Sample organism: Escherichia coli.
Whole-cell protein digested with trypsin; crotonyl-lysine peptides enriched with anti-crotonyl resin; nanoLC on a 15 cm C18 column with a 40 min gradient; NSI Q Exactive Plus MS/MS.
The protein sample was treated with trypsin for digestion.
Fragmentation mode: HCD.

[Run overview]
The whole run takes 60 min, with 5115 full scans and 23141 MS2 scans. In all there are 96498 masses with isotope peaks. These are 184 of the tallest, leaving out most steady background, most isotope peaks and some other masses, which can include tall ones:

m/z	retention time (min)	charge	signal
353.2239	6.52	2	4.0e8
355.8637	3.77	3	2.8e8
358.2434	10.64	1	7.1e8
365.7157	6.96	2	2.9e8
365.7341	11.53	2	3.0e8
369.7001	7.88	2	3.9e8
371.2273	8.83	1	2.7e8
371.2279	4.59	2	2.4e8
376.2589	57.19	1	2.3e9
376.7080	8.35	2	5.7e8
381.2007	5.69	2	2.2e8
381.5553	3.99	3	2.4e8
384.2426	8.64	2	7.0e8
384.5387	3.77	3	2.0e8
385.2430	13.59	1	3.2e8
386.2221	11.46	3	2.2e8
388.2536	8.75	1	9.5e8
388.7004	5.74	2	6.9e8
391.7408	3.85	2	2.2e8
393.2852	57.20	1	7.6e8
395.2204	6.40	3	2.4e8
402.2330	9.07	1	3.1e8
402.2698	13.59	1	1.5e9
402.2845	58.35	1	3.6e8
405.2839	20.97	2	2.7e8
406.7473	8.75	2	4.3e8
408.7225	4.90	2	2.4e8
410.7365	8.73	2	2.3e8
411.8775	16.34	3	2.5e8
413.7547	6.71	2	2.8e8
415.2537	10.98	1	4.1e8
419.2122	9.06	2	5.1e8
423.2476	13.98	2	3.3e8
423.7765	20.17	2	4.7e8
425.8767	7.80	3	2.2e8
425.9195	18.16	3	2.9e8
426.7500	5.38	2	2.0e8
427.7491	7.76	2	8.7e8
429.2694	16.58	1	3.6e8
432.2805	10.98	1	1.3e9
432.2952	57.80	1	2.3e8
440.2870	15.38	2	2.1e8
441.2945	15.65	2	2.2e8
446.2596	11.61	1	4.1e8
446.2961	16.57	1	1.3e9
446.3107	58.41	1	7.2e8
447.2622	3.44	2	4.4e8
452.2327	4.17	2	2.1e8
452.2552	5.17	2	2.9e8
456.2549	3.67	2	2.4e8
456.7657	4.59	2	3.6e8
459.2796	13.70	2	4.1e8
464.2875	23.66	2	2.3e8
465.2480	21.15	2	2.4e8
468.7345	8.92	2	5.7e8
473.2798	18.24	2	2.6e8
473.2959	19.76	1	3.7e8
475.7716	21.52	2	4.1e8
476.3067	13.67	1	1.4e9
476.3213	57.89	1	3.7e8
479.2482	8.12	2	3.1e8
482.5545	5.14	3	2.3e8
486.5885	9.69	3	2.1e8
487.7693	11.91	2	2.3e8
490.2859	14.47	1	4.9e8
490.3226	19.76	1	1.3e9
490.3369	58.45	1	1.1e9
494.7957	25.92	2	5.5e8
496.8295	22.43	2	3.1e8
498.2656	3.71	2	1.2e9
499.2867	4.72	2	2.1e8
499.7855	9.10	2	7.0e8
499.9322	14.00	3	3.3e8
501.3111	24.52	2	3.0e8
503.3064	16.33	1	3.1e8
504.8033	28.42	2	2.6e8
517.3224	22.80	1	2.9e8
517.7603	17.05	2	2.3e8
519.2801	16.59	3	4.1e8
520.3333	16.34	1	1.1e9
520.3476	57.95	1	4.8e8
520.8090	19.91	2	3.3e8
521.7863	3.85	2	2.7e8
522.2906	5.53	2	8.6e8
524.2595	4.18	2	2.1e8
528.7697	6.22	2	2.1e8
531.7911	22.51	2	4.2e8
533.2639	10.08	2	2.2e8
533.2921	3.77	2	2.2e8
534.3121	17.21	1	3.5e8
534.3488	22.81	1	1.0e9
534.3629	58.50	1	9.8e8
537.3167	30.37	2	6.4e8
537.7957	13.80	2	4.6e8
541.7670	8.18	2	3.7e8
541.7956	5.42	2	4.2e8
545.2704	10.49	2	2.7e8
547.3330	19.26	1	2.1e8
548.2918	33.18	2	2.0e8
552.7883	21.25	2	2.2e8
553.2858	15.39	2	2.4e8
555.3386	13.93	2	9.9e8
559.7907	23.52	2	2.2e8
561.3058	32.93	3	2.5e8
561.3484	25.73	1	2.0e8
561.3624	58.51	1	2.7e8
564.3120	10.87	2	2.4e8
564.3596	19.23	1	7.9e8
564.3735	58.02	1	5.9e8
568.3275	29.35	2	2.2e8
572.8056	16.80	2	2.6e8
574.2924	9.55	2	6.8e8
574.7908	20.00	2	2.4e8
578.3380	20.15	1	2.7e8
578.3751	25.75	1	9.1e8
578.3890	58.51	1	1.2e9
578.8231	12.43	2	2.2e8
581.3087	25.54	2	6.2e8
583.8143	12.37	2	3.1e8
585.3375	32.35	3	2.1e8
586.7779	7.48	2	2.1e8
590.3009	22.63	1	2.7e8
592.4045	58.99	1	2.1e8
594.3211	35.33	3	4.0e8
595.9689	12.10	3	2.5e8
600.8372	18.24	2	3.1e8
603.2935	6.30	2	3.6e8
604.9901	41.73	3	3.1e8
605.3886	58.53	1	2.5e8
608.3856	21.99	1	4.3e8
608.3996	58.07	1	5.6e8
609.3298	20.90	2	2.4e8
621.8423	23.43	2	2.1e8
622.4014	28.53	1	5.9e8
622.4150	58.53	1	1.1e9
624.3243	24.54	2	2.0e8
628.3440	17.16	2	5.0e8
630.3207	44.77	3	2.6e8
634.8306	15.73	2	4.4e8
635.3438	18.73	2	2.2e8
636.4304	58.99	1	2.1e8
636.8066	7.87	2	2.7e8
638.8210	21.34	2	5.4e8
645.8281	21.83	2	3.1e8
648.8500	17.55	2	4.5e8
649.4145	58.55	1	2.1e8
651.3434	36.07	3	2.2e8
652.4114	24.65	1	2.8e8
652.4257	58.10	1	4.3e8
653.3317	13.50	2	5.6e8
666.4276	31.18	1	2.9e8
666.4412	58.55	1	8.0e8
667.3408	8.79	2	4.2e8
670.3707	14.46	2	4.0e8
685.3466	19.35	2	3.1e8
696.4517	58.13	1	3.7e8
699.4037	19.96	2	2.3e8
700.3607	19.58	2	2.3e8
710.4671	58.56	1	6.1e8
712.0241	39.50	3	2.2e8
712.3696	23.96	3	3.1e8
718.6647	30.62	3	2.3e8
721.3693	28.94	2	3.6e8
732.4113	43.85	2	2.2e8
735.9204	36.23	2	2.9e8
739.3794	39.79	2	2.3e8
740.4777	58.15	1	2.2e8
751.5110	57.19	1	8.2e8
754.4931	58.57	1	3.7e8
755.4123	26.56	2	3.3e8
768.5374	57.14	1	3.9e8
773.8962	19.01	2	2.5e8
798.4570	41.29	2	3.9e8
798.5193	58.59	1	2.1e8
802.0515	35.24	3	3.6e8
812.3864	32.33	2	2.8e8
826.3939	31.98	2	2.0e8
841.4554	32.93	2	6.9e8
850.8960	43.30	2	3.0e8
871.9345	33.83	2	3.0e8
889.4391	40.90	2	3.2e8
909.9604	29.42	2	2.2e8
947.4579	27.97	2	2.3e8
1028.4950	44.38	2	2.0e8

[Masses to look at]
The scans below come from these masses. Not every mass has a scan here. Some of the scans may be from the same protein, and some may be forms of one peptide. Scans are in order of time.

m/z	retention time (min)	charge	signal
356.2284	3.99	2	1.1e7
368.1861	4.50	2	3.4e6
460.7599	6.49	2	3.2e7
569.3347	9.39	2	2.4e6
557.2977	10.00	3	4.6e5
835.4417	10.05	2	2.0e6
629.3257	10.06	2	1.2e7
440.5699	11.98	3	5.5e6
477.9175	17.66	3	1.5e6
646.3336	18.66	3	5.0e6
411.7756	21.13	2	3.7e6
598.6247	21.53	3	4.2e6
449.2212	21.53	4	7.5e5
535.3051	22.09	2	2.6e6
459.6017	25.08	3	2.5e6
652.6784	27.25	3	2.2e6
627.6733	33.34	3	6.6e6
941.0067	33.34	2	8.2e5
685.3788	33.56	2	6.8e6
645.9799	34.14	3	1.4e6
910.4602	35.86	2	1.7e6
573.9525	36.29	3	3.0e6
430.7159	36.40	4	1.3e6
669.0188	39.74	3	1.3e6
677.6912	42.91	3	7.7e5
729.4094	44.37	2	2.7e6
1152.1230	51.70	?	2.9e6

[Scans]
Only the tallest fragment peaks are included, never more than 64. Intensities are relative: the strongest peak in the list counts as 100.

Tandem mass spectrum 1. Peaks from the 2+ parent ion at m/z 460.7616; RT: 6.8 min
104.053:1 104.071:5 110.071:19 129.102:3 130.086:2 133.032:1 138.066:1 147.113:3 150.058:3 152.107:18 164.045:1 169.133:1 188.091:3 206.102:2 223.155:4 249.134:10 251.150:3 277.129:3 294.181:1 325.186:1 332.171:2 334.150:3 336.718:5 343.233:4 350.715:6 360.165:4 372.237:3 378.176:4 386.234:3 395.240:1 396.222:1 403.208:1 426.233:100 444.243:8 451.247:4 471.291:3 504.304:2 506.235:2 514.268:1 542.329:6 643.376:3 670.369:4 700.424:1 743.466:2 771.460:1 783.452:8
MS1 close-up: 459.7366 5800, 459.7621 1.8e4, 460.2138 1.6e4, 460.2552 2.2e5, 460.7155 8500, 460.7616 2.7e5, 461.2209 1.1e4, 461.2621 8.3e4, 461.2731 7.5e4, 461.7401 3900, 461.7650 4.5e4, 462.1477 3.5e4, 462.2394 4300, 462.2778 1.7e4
Candidates: none found

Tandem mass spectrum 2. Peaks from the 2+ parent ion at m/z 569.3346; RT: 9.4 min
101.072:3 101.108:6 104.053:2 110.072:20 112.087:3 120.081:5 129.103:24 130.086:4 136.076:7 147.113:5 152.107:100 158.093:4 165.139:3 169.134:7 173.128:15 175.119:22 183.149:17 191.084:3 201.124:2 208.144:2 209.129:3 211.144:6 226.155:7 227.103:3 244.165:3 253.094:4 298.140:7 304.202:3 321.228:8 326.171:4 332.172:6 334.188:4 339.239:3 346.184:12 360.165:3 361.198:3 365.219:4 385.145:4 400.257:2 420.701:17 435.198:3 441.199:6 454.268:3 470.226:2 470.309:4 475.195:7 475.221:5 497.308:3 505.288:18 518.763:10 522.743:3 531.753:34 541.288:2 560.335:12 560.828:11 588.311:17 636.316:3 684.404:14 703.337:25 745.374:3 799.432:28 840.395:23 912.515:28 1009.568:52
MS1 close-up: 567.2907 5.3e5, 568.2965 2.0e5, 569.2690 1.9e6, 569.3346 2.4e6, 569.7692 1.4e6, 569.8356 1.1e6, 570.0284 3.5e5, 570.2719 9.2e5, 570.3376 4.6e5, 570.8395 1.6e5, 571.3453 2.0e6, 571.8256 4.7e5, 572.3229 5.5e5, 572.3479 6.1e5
Candidates:
#1 KPLDDVK[Crotonyl]VR | 99%
Source protein: Dipeptide-binding protein (dppA, P23847)
Assignments:
- 101.11: a_1
- 112.09: immonium R-NH3
- 158.09: y_1-NH3
- 175.12: y_1
- 208.14: b_2-H2O
- 209.13: b_2-NH3
- 226.16: b_2
- 321.23: b_3-H2O
- 326.17: b_6-NH3^2
- 339.24: b_3
- 441.20: PLDD internal
- 454.27: b_4
- 470.31: y_3
- 505.29: y_8^2
- 560.34: precursor-H2O^2
- 560.83: precursor-NH3^2
- 684.40: y_5
- 799.43: y_6
- 912.52: y_7
- 1009.57: y_8

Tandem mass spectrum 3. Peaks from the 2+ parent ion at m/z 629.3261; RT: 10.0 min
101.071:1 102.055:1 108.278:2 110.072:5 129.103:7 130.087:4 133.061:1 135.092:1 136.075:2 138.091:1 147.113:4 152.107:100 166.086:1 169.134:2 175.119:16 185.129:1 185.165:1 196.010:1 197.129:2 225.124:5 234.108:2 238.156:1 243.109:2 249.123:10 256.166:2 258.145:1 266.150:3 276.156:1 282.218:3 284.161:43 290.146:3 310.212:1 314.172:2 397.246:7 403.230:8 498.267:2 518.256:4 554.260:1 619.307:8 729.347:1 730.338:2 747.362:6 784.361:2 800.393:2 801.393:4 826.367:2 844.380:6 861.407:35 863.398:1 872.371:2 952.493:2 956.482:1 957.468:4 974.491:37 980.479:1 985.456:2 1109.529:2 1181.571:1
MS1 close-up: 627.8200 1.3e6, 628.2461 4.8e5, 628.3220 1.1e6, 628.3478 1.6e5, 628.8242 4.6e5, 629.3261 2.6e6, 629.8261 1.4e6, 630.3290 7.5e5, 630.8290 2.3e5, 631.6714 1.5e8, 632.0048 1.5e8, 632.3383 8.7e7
Candidates:
#1 SK[Crotonyl]INQTDIDR | 99%
Source protein: PTS system trehalose-specific EIIBC component (treB, P36672)
Assignments:
- 101.07: immonium Q
- 175.12: y_1
- 243.11: NQ internal
- 256.17: a_2
- 266.15: b_2-H2O
- 282.22: K[Crotonyl]I-CO internal
- 284.16: b_2
- 290.15: y_2
- 310.21: K[Crotonyl]I internal
- 397.25: b_3
- 403.23: y_3
- 518.26: y_4
- 619.31: y_5
- 729.35: y_6-H2O
- 730.34: y_6-NH3
- 747.36: y_6
- 844.38: y_7-NH3
- 861.41: y_7
- 956.48: y_8-H2O
- 957.47: y_8-NH3
- 974.49: y_8

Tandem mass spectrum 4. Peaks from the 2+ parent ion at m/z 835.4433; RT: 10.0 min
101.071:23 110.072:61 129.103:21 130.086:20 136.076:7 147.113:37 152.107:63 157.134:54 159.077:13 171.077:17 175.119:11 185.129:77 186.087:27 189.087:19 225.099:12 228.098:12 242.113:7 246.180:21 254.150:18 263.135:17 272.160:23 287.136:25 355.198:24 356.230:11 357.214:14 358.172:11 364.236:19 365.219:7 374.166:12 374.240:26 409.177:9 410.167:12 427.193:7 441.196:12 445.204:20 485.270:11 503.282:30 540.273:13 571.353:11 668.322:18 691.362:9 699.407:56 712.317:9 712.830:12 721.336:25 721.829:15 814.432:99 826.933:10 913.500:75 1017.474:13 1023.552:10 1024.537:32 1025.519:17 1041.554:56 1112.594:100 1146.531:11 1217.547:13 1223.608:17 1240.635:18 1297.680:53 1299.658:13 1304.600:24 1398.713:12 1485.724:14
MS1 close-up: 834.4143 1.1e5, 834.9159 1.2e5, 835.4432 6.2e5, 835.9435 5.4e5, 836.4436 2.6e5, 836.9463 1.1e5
Candidates:
#1 IASTGQAQVDK[Crotonyl]EQVK | 90%
Source protein: PTS system trehalose-specific EIIBC component (treB, P36672)
Assignments:
- 101.07: immonium Q
- 129.10: y_1-H2O
- 130.09: y_1-NH3
- 147.11: y_1
- 157.13: a_2
- 159.08: AS internal
- 171.08: ST-H2O internal
- 185.13: b_2
- 186.09: GQ internal
- 189.09: ST internal
- 246.18: y_2
- 254.15: b_3-H2O
- 272.16: b_3
- 287.14: TGQ internal
- 355.20: b_4-H2O
- 356.23: y_3-H2O
- 357.21: y_3-NH3
- 358.17: TGQA internal
- 374.17: STGQ internal
- 374.24: y_3
- 441.20: DK[Crotonyl]E internal
- 485.27: y_4-H2O
- 503.28: y_4
- 540.27: b_6-H2O
- 699.41: y_5
- 814.43: y_6
- 826.93: precursor-NH3^2
- 913.50: y_7
- 1023.55: y_8-H2O
- 1024.54: y_8-NH3
- 1041.55: y_8
- 1112.59: y_9
- 1297.68: y_11
- 1398.71: y_12

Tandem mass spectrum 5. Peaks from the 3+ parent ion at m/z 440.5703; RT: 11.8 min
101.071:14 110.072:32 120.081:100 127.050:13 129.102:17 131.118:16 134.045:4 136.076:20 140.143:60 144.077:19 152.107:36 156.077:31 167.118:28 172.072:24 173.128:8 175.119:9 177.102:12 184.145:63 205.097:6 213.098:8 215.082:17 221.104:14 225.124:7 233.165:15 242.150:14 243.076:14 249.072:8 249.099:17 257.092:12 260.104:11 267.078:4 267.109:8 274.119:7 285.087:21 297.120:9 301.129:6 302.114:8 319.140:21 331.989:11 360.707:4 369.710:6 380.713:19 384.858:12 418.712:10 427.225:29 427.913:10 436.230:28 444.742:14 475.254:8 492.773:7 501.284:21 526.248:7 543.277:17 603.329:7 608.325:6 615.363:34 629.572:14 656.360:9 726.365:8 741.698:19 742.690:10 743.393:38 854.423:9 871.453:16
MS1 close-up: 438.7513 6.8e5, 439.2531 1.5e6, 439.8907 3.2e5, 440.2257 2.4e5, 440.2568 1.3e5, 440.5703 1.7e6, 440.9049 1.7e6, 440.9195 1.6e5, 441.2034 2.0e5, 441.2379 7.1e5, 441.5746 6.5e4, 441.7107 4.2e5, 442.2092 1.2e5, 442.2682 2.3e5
Candidates: no reliable match

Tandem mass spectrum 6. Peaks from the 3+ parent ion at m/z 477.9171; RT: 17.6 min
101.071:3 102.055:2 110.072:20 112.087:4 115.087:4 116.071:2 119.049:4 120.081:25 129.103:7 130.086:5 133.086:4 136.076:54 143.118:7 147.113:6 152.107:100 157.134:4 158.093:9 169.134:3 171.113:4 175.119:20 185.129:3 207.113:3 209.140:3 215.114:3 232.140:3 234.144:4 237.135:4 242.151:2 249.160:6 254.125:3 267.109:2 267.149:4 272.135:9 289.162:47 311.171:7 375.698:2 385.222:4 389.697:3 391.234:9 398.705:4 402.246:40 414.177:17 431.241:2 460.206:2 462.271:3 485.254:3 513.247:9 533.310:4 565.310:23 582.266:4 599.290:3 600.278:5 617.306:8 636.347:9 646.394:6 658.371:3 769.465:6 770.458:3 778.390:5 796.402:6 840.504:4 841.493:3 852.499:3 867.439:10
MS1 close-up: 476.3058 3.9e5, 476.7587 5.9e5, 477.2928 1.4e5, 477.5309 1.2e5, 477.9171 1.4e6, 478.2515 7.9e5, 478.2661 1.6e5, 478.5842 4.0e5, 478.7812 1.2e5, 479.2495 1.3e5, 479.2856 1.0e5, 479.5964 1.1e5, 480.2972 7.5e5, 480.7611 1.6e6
Candidates:
#1 FEHVSK[Crotonyl]AYLGGR | 99%
Source protein: Cell division ATP-binding protein FtsE (ftsE, P0A9R9)
Assignments:
- 102.06: immonium E
- 110.07: immonium H
- 112.09: immonium R-NH3
- 120.08: immonium F
- 136.08: immonium Y
- 143.12: LG-CO internal
- 158.09: y_1-NH3
- 171.11: LG internal
- 175.12: y_1
- 209.14: HV-CO internal
- 215.11: y_2-NH3
- 232.14: y_2
- 237.14: HV internal
- 267.11: EH internal
- 272.14: y_3-NH3
- 289.16: y_3
- 385.22: y_4-NH3
- 389.70: b_6-H2O^2
- 398.71: b_6^2
- 402.25: y_4
- 414.18: b_3
- 485.25: a_4
- 513.25: b_4
- 565.31: y_5
- 582.27: b_5-H2O
- 600.28: b_5
- 636.35: y_6
- 778.39: b_6-H2O
- 796.40: b_6
- 867.44: b_7

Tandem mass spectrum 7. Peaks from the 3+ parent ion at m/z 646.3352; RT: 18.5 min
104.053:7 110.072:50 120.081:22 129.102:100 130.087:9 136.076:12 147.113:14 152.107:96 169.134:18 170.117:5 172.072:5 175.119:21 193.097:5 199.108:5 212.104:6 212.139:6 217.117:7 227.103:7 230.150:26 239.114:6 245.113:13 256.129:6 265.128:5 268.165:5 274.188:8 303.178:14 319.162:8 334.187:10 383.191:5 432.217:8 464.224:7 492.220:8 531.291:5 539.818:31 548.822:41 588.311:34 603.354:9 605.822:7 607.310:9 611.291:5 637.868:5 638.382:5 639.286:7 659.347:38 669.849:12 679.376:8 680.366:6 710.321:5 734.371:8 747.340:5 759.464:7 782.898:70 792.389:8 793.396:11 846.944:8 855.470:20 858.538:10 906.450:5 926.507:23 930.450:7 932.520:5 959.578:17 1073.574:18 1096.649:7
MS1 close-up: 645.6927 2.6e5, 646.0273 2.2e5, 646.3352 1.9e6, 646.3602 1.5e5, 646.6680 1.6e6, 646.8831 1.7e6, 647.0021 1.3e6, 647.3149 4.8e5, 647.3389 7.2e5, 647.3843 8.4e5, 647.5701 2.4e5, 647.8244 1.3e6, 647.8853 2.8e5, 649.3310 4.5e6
Candidates: no peptide assigned

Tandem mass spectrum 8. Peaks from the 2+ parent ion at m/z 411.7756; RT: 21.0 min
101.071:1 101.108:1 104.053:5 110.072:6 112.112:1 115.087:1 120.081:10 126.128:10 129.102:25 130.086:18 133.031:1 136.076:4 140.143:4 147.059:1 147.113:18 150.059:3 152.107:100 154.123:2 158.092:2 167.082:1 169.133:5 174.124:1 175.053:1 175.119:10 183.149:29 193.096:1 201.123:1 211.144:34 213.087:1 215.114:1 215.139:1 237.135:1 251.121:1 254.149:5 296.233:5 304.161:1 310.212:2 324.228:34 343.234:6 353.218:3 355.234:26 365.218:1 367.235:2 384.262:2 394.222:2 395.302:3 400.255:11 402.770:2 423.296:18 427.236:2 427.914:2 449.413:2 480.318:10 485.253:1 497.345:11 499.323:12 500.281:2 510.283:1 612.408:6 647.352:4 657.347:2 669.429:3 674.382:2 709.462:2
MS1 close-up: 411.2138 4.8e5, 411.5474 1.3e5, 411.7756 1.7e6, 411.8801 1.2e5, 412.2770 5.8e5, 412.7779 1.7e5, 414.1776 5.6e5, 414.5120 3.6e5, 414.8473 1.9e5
Candidates:
#1 IK[Crotonyl]LGVPK | 90%
Source protein: Penicillin-binding protein 1B (mrcB, P02919)
Assignments:
- 101.11: immonium K
- 129.10: y_1-H2O
- 130.09: y_1-NH3
- 147.11: y_1
- 254.15: GVP internal
- 310.21: b_2
- 343.23: y_3
- 355.23: y_6^2
- 367.24: K[Crotonyl]LG internal
- 395.30: a_3
- 400.26: y_4
- 402.77: precursor-H2O^2
- 423.30: b_3
- 480.32: b_4
- 709.46: y_6

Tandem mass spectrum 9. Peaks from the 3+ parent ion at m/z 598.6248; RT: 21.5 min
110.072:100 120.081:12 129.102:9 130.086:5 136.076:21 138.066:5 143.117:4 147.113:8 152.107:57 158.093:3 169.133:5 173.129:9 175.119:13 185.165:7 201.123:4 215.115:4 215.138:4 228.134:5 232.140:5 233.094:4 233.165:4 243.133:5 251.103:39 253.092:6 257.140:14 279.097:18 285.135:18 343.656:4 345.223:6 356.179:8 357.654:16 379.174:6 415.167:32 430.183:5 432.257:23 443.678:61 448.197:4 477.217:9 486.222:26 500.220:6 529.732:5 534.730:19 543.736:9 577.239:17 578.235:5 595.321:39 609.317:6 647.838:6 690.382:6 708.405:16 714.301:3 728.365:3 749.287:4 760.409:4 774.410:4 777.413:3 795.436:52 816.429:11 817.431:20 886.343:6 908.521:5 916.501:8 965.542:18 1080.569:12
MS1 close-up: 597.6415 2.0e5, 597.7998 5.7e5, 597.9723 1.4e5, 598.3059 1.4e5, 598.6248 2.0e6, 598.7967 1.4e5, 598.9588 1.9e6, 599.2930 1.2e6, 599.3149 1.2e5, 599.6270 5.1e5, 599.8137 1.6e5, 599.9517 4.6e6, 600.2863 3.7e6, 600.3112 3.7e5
Candidates:
#1 HFYEHDGISLYSIGR | 99%
Source protein: Penicillin-binding protein 1B (mrcB, P02919)
Assignments:
- 110.07: immonium H
- 120.08: immonium F
- 136.08: immonium Y
- 158.09: y_1-NH3
- 173.13: IS-CO internal
- 175.12: y_1
- 201.12: IS internal
- 215.12: y_2-NH3
- 232.14: y_2
- 233.09: YS-H2O internal
- 251.10: YS internal
- 253.09: HD internal
- 257.14: a_2
- 285.14: b_2
- 345.22: y_3
- 357.65: b_5^2
- 415.17: b_6^2
- 430.18: b_3-H2O
- 432.26: y_4
- 443.68: b_7^2
- 448.20: b_3
- 500.22: b_8^2
- 534.73: b_9-H2O^2
- 543.74: b_9^2
- 577.24: b_4
- 595.32: y_5
- 609.32: y_11^2
- 708.41: y_6
- 714.30: b_5
- 795.44: y_7
- 886.34: b_7
- 908.52: y_8
- 965.54: y_9
- 1080.57: y_10

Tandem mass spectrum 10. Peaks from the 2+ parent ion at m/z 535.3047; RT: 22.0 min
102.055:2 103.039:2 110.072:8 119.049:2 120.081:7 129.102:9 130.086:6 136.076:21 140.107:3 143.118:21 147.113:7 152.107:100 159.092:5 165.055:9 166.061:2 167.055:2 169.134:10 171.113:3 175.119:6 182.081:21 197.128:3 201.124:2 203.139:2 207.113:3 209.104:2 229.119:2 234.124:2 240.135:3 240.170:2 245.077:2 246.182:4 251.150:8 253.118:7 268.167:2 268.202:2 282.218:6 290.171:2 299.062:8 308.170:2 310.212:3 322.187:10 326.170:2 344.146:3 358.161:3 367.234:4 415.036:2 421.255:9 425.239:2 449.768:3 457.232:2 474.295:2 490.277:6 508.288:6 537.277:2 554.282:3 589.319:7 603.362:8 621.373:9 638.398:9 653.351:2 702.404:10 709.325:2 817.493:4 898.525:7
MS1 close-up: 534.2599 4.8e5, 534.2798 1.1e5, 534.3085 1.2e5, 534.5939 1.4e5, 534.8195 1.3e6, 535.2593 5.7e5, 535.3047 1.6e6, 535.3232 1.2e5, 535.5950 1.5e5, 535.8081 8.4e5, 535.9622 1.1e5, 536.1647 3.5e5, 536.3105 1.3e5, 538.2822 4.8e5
Candidates:
#1 IHAVSIK[Crotonyl]AY | 90%
Source protein: Acid stress protein IbaG (ibaG, P0A9W6)
Assignments:
- 110.07: immonium H
- 136.08: immonium Y
- 182.08: y_1
- 251.15: b_2
- 253.12: y_2
- 308.17: HAV internal
- 322.19: b_3
- 421.26: b_4
- 490.28: b_5-H2O
- 508.29: b_5
- 603.36: b_6-H2O
- 621.37: b_6
- 817.49: b_7

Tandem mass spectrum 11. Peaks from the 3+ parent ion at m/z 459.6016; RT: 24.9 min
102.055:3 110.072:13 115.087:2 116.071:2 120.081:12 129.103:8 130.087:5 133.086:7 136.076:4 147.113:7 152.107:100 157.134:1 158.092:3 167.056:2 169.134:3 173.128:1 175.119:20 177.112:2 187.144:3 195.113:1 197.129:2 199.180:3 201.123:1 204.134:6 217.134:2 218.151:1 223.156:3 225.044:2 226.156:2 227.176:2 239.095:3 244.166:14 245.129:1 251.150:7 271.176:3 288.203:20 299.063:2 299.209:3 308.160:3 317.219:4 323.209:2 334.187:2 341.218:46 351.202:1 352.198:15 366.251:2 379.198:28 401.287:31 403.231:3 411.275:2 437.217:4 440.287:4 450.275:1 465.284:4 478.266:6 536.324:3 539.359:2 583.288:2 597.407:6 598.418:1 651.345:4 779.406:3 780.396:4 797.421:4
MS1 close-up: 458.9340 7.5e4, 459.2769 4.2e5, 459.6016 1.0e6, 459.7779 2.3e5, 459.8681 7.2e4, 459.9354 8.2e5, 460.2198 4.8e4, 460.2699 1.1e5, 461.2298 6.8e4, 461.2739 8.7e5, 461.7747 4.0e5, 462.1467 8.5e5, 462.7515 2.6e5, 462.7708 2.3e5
Candidates:
#1 TLHLADEK[Crotonyl]LIR | 99%
Source protein: Erythronate-4-phosphate dehydrogenase (pdxB, P05459)
Assignments:
- 102.06: immonium E
- 110.07: immonium H
- 158.09: y_1-NH3
- 175.12: y_1
- 187.14: a_2
- 197.13: b_2-H2O
- 271.18: y_2-NH3
- 288.20: y_2
- 299.21: y_4^2
- 334.19: b_3-H2O
- 352.20: b_3
- 401.29: y_3
- 437.22: HLAD internal
- 465.28: b_4
- 536.32: b_5
- 597.41: y_4
- 651.35: b_6
- 780.40: b_7

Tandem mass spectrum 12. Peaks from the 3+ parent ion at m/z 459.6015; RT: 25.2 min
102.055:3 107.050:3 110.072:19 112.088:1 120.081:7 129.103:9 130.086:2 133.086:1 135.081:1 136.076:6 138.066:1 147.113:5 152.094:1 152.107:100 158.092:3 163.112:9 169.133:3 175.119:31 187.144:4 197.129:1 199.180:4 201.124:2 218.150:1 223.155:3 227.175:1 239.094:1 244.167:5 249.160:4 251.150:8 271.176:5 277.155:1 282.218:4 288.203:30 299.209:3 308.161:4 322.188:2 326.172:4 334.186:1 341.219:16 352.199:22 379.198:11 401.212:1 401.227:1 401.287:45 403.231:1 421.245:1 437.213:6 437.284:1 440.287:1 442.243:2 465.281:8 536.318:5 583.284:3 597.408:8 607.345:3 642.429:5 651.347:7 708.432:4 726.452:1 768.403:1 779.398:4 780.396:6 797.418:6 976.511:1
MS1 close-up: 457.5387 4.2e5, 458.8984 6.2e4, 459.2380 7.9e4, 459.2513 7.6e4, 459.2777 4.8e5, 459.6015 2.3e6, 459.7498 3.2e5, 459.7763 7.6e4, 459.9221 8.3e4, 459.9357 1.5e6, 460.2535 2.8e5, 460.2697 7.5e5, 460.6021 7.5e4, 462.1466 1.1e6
Same precursor as scan 11 and at about the same time. The peaks in common include scan 11's b_5, b_6, b_7, y_1, y_2, y_3, y_4 and y_4^2.
Candidates:
#1 TLHLADEK[Crotonyl]LIR | 99%
Source protein: Erythronate-4-phosphate dehydrogenase (pdxB, P05459)
Assignments:
- 102.06: immonium E
- 110.07: immonium H
- 112.09: immonium R-NH3
- 158.09: y_1-NH3
- 175.12: y_1
- 187.14: a_2
- 197.13: b_2-H2O
- 199.18: LI-CO internal
- 223.16: LH-CO internal
- 227.18: LI internal
- 251.15: LH internal
- 271.18: y_2-NH3
- 288.20: y_2
- 299.21: y_4^2
- 308.16: EK[Crotonyl]-H2O internal
- 322.19: HLA internal
- 326.17: EK[Crotonyl] internal
- 334.19: b_3-H2O
- 352.20: b_3
- 401.29: y_3
- 421.25: y_6^2
- 437.21: HLAD internal
- 437.28: a_4
- 465.28: b_4
- 536.32: b_5
- 597.41: y_4
- 651.35: b_6
- 726.45: y_5
- 780.40: b_7
- 976.51: b_8

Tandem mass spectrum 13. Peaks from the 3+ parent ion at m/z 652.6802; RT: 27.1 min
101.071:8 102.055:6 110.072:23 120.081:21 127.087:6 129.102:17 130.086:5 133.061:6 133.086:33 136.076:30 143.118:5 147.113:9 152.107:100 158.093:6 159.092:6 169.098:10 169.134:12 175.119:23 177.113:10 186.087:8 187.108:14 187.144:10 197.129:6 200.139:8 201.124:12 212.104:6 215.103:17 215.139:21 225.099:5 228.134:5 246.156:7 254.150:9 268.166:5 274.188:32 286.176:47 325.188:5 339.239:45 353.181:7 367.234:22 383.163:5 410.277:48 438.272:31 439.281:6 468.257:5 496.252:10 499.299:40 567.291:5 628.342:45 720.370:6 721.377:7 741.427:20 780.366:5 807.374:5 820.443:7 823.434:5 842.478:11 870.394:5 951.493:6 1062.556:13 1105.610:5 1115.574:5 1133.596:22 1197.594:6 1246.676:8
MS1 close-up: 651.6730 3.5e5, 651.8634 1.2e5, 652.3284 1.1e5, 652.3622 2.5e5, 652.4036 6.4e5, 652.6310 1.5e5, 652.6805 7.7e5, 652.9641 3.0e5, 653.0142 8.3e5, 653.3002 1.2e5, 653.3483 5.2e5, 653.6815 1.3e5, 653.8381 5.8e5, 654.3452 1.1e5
Candidates:
#1 VDIGTSHIAGYTLEGK[Crotonyl]AR | 99%
Source protein: Erythronate-4-phosphate dehydrogenase (pdxB, P05459)
Assignments:
- 102.06: immonium E
- 110.07: immonium H
- 136.08: immonium Y
- 158.09: y_1-NH3
- 175.12: y_1
- 187.11: a_2
- 215.10: b_2
- 246.16: y_2
- 325.19: GK[Crotonyl]A internal
- 499.30: y_4
- 628.34: y_5
- 720.37: b_14-H2O^2
- 741.43: y_6
- 823.43: b_8
- 842.48: y_7
- 951.49: b_10
- 1062.56: y_9
- 1115.57: y_10-H2O
- 1133.60: y_10
- 1197.59: b_12-H2O
- 1246.68: y_11

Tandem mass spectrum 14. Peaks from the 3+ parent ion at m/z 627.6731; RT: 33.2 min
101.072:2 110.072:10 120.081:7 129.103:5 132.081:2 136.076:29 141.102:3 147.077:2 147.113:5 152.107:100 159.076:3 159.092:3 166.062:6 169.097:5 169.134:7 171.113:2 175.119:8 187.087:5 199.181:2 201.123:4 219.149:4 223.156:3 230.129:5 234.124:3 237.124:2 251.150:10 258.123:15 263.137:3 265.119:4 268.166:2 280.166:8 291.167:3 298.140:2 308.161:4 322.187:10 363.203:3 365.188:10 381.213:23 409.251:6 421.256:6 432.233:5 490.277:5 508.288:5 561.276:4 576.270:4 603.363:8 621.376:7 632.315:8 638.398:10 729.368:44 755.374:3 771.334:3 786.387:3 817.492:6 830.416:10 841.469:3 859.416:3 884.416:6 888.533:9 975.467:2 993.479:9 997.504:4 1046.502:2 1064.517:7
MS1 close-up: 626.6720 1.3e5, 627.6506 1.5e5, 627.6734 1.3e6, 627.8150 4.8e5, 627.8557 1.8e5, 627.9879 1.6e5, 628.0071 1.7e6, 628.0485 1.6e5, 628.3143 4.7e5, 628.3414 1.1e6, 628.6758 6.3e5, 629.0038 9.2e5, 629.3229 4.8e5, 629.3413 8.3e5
Against scan 10, this peptide measures about 811.40 Da heavier. The peaks in common include that scan's b_2, b_3, b_4, b_5, b_6 and b_7. Shifted by that mass: scan 10's y_1 to 993.48 (y_8 here), y_2 to 1064.52 (y_9 here).
Candidates:
#1 IHAVSIK[Crotonyl]AYTPAEWAR | 99%
Source protein: Acid stress protein IbaG (ibaG, P0A9W6)
Assignments:
- 110.07: immonium H
- 136.08: immonium Y
- 141.10: PA-CO internal
- 159.09: immonium W
- 169.10: PA internal
- 171.11: AV internal
- 175.12: y_1
- 201.12: SI internal
- 223.16: a_2
- 237.12: YT-CO internal
- 251.15: b_2
- 265.12: YT internal
- 268.17: K[Crotonyl]A internal
- 298.14: PAE internal
- 322.19: b_3
- 365.19: y_6^2
- 409.25: b_7^2
- 421.26: b_4
- 432.23: y_3
- 490.28: b_5-H2O
- 508.29: b_5
- 561.28: y_4
- 603.36: b_6-H2O
- 621.38: b_6
- 632.32: y_5
- 729.37: y_6
- 817.49: b_7
- 830.42: y_7
- 888.53: b_8
- 975.47: y_8-H2O
- 993.48: y_8
- 1046.50: y_9-H2O
- 1064.52: y_9
Looks chimeric with: AWILMDYASGK (2+, m/z 627.81): y_1 147.11, b_2 258.12, y_3 291.17, y_7 771.33, y_8 884.42, y_9 997.50

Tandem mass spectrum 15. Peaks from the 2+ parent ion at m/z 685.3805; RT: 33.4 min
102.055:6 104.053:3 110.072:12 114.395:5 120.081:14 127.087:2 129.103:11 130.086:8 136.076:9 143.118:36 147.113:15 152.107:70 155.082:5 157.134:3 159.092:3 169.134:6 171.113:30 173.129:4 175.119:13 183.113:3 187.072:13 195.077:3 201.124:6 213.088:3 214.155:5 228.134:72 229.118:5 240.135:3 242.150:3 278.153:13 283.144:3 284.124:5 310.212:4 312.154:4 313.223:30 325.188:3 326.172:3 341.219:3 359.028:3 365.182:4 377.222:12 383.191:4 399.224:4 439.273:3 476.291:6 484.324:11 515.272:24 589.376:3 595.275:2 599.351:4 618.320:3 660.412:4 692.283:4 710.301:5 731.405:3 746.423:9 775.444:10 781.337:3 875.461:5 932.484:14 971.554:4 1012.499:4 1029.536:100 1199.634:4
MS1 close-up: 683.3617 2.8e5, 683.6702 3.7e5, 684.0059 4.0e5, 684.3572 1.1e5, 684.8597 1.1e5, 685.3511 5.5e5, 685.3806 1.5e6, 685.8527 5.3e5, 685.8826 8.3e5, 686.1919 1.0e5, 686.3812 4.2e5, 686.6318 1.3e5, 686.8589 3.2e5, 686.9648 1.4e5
Candidates:
#1 VAGIPGEFDK[Crotonyl]LR | 99%
Source protein: Erythronate-4-phosphate dehydrogenase (pdxB, P05459)
Assignments:
- 102.06: immonium E
- 120.08: immonium F
- 127.09: PG-CO internal
- 143.12: a_2
- 155.08: PG internal
- 171.11: b_2
- 175.12: y_1
- 187.07: GE internal
- 228.13: b_3
- 242.15: AGI internal
- 284.12: PGE internal
- 310.21: K[Crotonyl]L internal
- 312.15: DK[Crotonyl] internal
- 313.22: a_4
- 325.19: GIPG internal
- 341.22: b_4
- 484.32: y_3
- 515.27: y_8^2
- 599.35: y_4
- 746.42: y_5
- 875.46: y_6
- 932.48: y_7
- 1029.54: y_8
- 1199.63: y_10

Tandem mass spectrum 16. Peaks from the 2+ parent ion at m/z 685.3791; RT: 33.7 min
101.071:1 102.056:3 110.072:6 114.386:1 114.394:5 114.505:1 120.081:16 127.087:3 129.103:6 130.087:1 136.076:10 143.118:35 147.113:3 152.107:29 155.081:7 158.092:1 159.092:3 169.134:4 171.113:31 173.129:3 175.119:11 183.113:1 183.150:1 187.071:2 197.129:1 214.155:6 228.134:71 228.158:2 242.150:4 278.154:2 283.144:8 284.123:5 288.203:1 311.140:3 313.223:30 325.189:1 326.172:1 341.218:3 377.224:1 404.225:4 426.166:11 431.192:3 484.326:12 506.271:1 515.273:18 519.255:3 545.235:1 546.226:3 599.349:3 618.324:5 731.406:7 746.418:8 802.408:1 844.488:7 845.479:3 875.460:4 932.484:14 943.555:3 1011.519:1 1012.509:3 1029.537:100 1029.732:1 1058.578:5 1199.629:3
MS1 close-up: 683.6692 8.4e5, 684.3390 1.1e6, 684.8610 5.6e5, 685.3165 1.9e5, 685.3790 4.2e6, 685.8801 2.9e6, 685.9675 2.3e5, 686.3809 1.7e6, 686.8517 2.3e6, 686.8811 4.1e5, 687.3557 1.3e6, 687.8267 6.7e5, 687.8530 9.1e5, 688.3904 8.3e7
Same precursor as scan 15 and at about the same time. Recurring here: that scan's y_1, y_3, y_4, y_5, y_6, y_7, y_8 and y_8^2.
Candidates:
#1 VAGIPGEFDK[Crotonyl]LR | 99%
Source protein: Erythronate-4-phosphate dehydrogenase (pdxB, P05459)
Assignments:
- 102.06: immonium E
- 120.08: immonium F
- 127.09: PG-CO internal
- 143.12: a_2
- 155.08: PG internal
- 158.09: y_1-NH3
- 171.11: b_2
- 175.12: y_1
- 187.07: GE internal
- 228.13: b_3
- 242.15: AGI internal
- 284.12: PGE internal
- 288.20: y_2
- 313.22: a_4
- 325.19: GIPG internal
- 341.22: b_4
- 431.19: PGEF internal
- 484.33: y_3
- 506.27: y_8-H2O^2
- 515.27: y_8^2
- 599.35: y_4
- 746.42: y_5
- 875.46: y_6
- 932.48: y_7
- 1011.52: y_8-H2O
- 1012.51: y_8-NH3
- 1029.54: y_8

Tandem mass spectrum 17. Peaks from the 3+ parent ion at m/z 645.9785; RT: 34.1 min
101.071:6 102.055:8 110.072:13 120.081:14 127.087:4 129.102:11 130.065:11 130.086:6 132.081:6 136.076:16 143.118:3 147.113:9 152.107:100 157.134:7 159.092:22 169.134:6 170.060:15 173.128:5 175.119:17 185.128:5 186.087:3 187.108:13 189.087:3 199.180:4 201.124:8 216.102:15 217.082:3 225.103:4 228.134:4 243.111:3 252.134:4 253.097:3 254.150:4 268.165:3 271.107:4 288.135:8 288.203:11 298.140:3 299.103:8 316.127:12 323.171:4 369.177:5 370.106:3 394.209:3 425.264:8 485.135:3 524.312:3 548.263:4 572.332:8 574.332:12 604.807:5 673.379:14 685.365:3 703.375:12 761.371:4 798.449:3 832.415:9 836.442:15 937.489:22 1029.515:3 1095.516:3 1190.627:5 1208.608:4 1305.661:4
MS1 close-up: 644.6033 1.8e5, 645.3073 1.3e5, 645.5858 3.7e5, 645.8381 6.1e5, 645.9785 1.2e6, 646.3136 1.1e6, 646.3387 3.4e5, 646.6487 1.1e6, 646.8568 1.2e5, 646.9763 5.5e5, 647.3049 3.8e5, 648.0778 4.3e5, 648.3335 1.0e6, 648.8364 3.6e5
Candidates:
#1 WEVSEDGK[Crotonyl]TYTFHLR | 99%
Source protein: Dipeptide-binding protein (dppA, P23847)
Assignments:
- 102.06: immonium E
- 110.07: immonium H
- 120.08: immonium F
- 136.08: immonium Y
- 159.09: immonium W
- 175.12: y_1
- 288.14: a_2
- 288.20: y_2
- 316.13: b_2
- 369.18: DGK[Crotonyl] internal
- 425.26: y_3
- 572.33: y_4
- 673.38: y_5
- 761.37: y_12^2
- 836.44: y_6
- 937.49: y_7
- 1190.63: y_9
- 1305.66: y_10

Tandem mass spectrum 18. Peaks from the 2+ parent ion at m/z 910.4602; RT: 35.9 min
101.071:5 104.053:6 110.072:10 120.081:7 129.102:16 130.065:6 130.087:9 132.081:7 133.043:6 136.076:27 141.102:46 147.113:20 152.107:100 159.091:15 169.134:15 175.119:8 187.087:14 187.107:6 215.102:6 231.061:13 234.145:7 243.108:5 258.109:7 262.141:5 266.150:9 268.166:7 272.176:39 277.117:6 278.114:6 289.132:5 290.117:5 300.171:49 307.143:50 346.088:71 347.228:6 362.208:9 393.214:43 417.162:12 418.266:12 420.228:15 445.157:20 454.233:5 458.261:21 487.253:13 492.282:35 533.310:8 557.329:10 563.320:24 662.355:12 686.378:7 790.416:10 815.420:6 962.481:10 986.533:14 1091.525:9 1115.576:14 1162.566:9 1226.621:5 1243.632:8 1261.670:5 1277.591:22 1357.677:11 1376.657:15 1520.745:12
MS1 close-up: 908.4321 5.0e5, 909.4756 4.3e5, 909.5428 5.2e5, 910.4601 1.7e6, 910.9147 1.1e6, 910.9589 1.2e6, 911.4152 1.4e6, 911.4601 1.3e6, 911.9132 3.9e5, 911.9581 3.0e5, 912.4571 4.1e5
Candidates:
#1 LWYNQEK[Crotonyl]QELIC[Carbamidomethyl]K | 99%
Source protein: UPF0434 protein YcaR (ycaR, P0AAZ9)
Assignments:
- 101.07: immonium Q
- 129.10: y_1-H2O
- 130.09: y_1-NH3
- 133.04: immonium C(cam)
- 136.08: immonium Y
- 147.11: y_1
- 159.09: immonium W
- 272.18: a_2
- 289.13: y_2-H2O
- 290.12: y_2-NH3
- 300.17: b_2
- 307.14: y_2
- 420.23: y_3
- 454.23: QEK[Crotonyl] internal
- 533.31: y_4
- 662.36: y_5
- 790.42: y_6
- 986.53: y_7
- 1115.58: y_8
- 1243.63: y_9
- 1357.68: y_10
- 1520.75: y_11

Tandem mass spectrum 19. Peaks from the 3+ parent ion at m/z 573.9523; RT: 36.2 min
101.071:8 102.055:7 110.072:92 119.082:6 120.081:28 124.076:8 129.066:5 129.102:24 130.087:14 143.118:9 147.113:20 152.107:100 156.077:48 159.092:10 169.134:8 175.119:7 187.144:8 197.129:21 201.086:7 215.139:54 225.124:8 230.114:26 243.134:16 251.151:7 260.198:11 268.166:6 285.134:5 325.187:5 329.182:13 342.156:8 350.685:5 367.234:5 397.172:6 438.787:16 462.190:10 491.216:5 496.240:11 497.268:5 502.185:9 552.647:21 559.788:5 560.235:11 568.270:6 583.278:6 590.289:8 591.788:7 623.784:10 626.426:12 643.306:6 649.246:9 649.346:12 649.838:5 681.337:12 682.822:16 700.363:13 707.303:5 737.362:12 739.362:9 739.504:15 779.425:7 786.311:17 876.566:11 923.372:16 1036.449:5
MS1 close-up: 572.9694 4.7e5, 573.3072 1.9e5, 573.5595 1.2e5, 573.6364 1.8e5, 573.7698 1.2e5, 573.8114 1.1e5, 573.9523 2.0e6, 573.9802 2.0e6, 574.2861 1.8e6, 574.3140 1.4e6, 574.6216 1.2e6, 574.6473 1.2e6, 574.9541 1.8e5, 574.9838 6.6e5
Candidates:
#1 ELITQVIHHFC[Carbamidomethyl]WH | 99%
Source protein: Acetylornithine deacetylase (argE, Q8X742)
Assignments:
- 101.07: immonium Q
- 102.06: a_1
- 110.07: immonium H
- 120.08: immonium F
- 156.08: y_1
- 159.09: immonium W
- 215.14: a_2
- 225.12: b_2-H2O
- 230.11: TQ internal
- 243.13: b_2
- 251.15: IH internal
- 285.13: HF internal
- 329.18: TQV internal
- 342.16: y_2
- 462.19: y_6^2
- 502.19: y_3
- 568.27: y_8^2
- 623.78: y_9-NH3^2
- 649.25: y_4
- 681.34: b_11-NH3^2
- 682.82: y_10^2
- 739.36: y_11^2
- 786.31: y_5
- 923.37: y_6
- 1036.45: y_7

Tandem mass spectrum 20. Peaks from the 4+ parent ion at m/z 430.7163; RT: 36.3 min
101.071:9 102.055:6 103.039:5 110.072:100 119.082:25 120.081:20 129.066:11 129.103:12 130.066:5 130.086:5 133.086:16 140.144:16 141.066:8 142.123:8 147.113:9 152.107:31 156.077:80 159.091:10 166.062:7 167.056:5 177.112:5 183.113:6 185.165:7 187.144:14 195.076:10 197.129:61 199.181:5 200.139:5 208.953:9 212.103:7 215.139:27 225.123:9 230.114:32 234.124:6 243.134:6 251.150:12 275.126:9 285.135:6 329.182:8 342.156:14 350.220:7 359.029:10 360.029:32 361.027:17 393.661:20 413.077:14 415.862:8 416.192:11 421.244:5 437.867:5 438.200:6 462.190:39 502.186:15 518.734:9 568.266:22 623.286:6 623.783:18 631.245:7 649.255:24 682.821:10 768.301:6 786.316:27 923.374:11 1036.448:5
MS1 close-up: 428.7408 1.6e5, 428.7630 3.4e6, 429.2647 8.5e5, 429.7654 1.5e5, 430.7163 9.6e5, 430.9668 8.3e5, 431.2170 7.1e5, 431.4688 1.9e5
Same neutral mass as scan 19, at another charge and at about the same time. The peaks in common include that scan's y_3, y_4, y_5, y_6, y_6^2, y_7, y_8^2 and y_10^2.
Candidates:
#1 ELITQVIHHFC[Carbamidomethyl]WH | 99%
Source protein: Acetylornithine deacetylase (argE, Q8X742)
Assignments:
- 101.07: immonium Q
- 102.06: a_1
- 110.07: immonium H
- 120.08: immonium F
- 156.08: y_1
- 159.09: immonium W
- 212.10: TQ-H2O internal
- 215.14: a_2
- 225.12: b_2-H2O
- 230.11: TQ internal
- 243.13: b_2
- 251.15: IH internal
- 275.13: HH internal
- 285.14: HF internal
- 329.18: TQV internal
- 342.16: y_2
- 350.22: VIH internal
- 393.66: y_5^2
- 462.19: y_6^2
- 502.19: y_3
- 518.73: y_7^2
- 568.27: y_8^2
- 623.78: y_9-NH3^2
- 631.25: y_4-H2O
- 649.26: y_4
- 682.82: y_10^2
- 786.32: y_5
- 923.37: y_6
- 1036.45: y_7

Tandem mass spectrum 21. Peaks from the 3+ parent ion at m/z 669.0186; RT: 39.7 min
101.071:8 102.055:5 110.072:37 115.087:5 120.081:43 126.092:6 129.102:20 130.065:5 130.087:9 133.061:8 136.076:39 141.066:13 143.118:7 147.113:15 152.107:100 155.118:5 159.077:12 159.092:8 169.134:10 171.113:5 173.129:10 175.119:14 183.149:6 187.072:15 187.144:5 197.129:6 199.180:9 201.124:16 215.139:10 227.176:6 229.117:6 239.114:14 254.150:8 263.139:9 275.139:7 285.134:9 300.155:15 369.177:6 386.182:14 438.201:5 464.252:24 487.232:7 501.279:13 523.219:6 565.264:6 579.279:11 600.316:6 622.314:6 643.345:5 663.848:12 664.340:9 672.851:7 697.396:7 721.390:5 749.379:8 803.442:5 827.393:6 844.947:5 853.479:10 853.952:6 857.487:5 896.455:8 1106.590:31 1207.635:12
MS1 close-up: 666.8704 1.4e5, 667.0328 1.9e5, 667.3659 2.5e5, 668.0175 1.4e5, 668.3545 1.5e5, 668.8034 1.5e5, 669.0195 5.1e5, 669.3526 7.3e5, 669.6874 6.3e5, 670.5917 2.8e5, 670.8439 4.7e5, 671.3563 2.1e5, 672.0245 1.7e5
Candidates:
#1 ADILTFHTPLFK[Acetyl]DGPYK | 90%
Source protein: Erythronate-4-phosphate dehydrogenase (pdxB, P05459)
Assignments:
- 110.07: immonium H
- 120.08: immonium F
- 126.09: immonium K(ac)-NH3
- 129.10: y_1-H2O
- 130.09: y_1-NH3
- 136.08: immonium Y
- 143.12: immonium K(ac)
- 147.11: y_1
- 159.08: a_2
- 187.07: b_2
- 187.14: LT-CO internal
- 197.13: LT-H2O internal
- 199.18: IL-CO internal
- 201.12: DI-CO internal
- 215.14: LT internal
- 227.18: IL internal
- 229.12: DI internal
- 239.11: HT internal
- 285.13: FH internal
- 300.16: b_3
- 386.18: TFH internal
- 464.25: y_4
- 487.23: TFHT internal
- 579.28: y_5
- 643.35: b_6-H2O
- 663.85: y_11-H2O^2
- 664.34: y_11-NH3^2
- 672.85: y_11^2
- 749.38: y_6
- 844.95: y_14-NH3^2
- 896.46: y_7
- 1106.59: y_9
- 1207.64: y_10

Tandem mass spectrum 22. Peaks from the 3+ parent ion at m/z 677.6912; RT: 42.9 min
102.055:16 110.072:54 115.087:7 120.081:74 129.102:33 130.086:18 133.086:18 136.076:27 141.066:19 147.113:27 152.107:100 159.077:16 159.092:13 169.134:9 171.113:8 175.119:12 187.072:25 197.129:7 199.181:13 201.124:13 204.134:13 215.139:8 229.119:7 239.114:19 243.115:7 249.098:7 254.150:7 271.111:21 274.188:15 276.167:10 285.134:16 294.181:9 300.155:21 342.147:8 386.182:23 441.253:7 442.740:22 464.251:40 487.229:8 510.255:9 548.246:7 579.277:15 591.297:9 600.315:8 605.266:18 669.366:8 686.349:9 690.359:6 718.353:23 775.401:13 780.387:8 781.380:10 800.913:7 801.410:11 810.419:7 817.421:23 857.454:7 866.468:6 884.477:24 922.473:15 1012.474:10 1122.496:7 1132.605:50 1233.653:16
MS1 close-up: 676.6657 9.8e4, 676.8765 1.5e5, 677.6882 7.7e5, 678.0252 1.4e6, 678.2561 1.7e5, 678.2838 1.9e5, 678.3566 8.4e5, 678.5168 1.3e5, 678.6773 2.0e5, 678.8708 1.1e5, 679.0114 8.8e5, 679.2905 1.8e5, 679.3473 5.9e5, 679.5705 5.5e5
Relative to scan 21, this peptide measures about 26.02 Da heavier. Recurring here: that scan's b_2, b_3, y_1, y_4 and y_5. Shifted by that mass: that scan's y_6 to 775.40, y_7 to 922.47, y_9 to 1132.61, y_10 to 1233.65.
Candidates:
#1 ADILTFHTPLFK[Crotonyl]DGPYK | 99%
Source protein: Erythronate-4-phosphate dehydrogenase (pdxB, P05459)
Assignments:
- 110.07: immonium H
- 120.08: immonium F
- 129.10: y_1-H2O
- 130.09: y_1-NH3
- 136.08: immonium Y
- 147.11: y_1
- 159.08: a_2
- 187.07: b_2
- 197.13: LT-H2O internal
- 201.12: DI-CO internal
- 215.14: LT internal
- 229.12: DI internal
- 239.11: HT internal
- 285.13: FH internal
- 300.16: b_3
- 386.18: TFH internal
- 464.25: y_4
- 487.23: TFHT internal
- 579.28: y_5
- 669.37: PLFK[Crotonyl]D internal
- 775.40: y_6
- 800.91: y_13-H2O^2
- 801.41: y_13-NH3^2
- 857.45: y_14-H2O^2
- 866.47: y_14^2
- 922.47: y_7
- 1132.61: y_9
- 1233.65: y_10

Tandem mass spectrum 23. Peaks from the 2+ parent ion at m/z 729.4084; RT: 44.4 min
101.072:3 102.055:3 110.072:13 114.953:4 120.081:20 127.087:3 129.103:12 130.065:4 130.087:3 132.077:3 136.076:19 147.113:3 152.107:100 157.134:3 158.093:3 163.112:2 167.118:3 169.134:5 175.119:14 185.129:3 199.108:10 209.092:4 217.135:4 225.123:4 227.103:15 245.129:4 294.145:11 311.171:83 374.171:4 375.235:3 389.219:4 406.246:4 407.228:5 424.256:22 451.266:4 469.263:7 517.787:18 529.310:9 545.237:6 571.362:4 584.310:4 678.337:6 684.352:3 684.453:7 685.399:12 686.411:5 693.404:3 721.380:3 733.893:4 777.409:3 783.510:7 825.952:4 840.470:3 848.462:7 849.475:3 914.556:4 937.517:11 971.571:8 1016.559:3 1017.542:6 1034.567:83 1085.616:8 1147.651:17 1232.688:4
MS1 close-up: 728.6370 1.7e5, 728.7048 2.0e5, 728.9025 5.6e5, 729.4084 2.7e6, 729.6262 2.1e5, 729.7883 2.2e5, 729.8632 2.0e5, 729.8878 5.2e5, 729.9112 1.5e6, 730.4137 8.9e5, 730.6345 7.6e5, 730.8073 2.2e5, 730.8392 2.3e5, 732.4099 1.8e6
Candidates:
#1 NK[Crotonyl]LPPFIEIYR | 99%
Source protein: Acetylornithine deacetylase (argE, Q8X742)
Assignments:
- 102.06: immonium E
- 120.08: immonium F
- 136.08: immonium Y
- 158.09: y_1-NH3
- 175.12: y_1
- 217.14: PF-CO internal
- 245.13: PF internal
- 294.15: b_2-NH3
- 311.17: b_2
- 406.25: b_3-H2O
- 407.23: b_3-NH3
- 424.26: b_3
- 451.27: y_3
- 469.26: y_7^2
- 517.79: y_8^2
- 584.31: PPFIE internal
- 840.47: y_6
- 937.52: y_7
- 1016.56: y_8-H2O
- 1017.54: y_8-NH3
- 1034.57: y_8
- 1147.65: y_9

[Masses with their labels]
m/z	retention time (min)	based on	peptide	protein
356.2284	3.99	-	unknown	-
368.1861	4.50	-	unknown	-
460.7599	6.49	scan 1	unknown	-
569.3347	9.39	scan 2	KPLDDVK[Crotonyl]VR	dppA
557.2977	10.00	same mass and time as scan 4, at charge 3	IASTGQAQVDK[Crotonyl]EQVK	treB
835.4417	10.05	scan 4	IASTGQAQVDK[Crotonyl]EQVK	treB
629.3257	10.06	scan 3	SK[Crotonyl]INQTDIDR	treB
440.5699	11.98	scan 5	unknown	-
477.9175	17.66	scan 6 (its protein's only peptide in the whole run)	FEHVSK[Crotonyl]AYLGGR	ftsE (rests on one peptide)
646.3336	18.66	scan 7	unknown	-
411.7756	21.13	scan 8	IK[Crotonyl]LGVPK	mrcB
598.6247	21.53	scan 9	HFYEHDGISLYSIGR	mrcB
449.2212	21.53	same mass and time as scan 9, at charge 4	HFYEHDGISLYSIGR	mrcB
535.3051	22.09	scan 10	IHAVSIK[Crotonyl]AY	ibaG
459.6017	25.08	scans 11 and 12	TLHLADEK[Crotonyl]LIR	pdxB
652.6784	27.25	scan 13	VDIGTSHIAGYTLEGK[Crotonyl]AR	pdxB
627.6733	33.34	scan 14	IHAVSIK[Crotonyl]AYTPAEWAR	ibaG
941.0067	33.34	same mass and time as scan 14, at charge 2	IHAVSIK[Crotonyl]AYTPAEWAR	ibaG
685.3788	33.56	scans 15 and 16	VAGIPGEFDK[Crotonyl]LR	pdxB
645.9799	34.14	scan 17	WEVSEDGK[Crotonyl]TYTFHLR	dppA
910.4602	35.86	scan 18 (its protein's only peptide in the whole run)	LWYNQEK[Crotonyl]QELIC[Carbamidomethyl]K	ycaR (rests on one peptide)
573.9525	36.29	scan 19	ELITQVIHHFC[Carbamidomethyl]WH	argE
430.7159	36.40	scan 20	ELITQVIHHFC[Carbamidomethyl]WH	argE
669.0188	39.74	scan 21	ADILTFHTPLFK[Acetyl]DGPYK	pdxB
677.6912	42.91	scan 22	ADILTFHTPLFK[Crotonyl]DGPYK	pdxB
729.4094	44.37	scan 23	NK[Crotonyl]LPPFIEIYR	argE
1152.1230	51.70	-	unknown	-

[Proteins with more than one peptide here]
- Scans 2 and 17: 2 peptides of Dipeptide-binding protein (dppA, P23847). These scans cover residues 82-96 and 302-310 of its 535 residues.
- Scans 3 and 4: 2 peptides of PTS system trehalose-specific EIIBC component (treB, P36672). These scans cover residues 3-12 and 80-94 of its 473 residues.
- Scans 8 and 9: 2 peptides of Penicillin-binding protein 1B (mrcB, P02919). These scans cover residues 236-250 and 594-600 of its 844 residues.
- Scans 10 and 14: 2 peptides of Acid stress protein IbaG (ibaG, P0A9W6). These scans cover residues 62-77 of its 84 residues.
- Scans 11, 12, 13, 15, 16, 21 and 22: 4 peptides of Erythronate-4-phosphate dehydrogenase (pdxB, P05459). These scans cover residues 168-195, 248-265 and 329-340 of its 378 residues.
- Scans 19, 20 and 23: 2 peptides of Acetylornithine deacetylase (argE, Q8X742). These scans cover residues 3-13 and 371-383 of its 383 residues.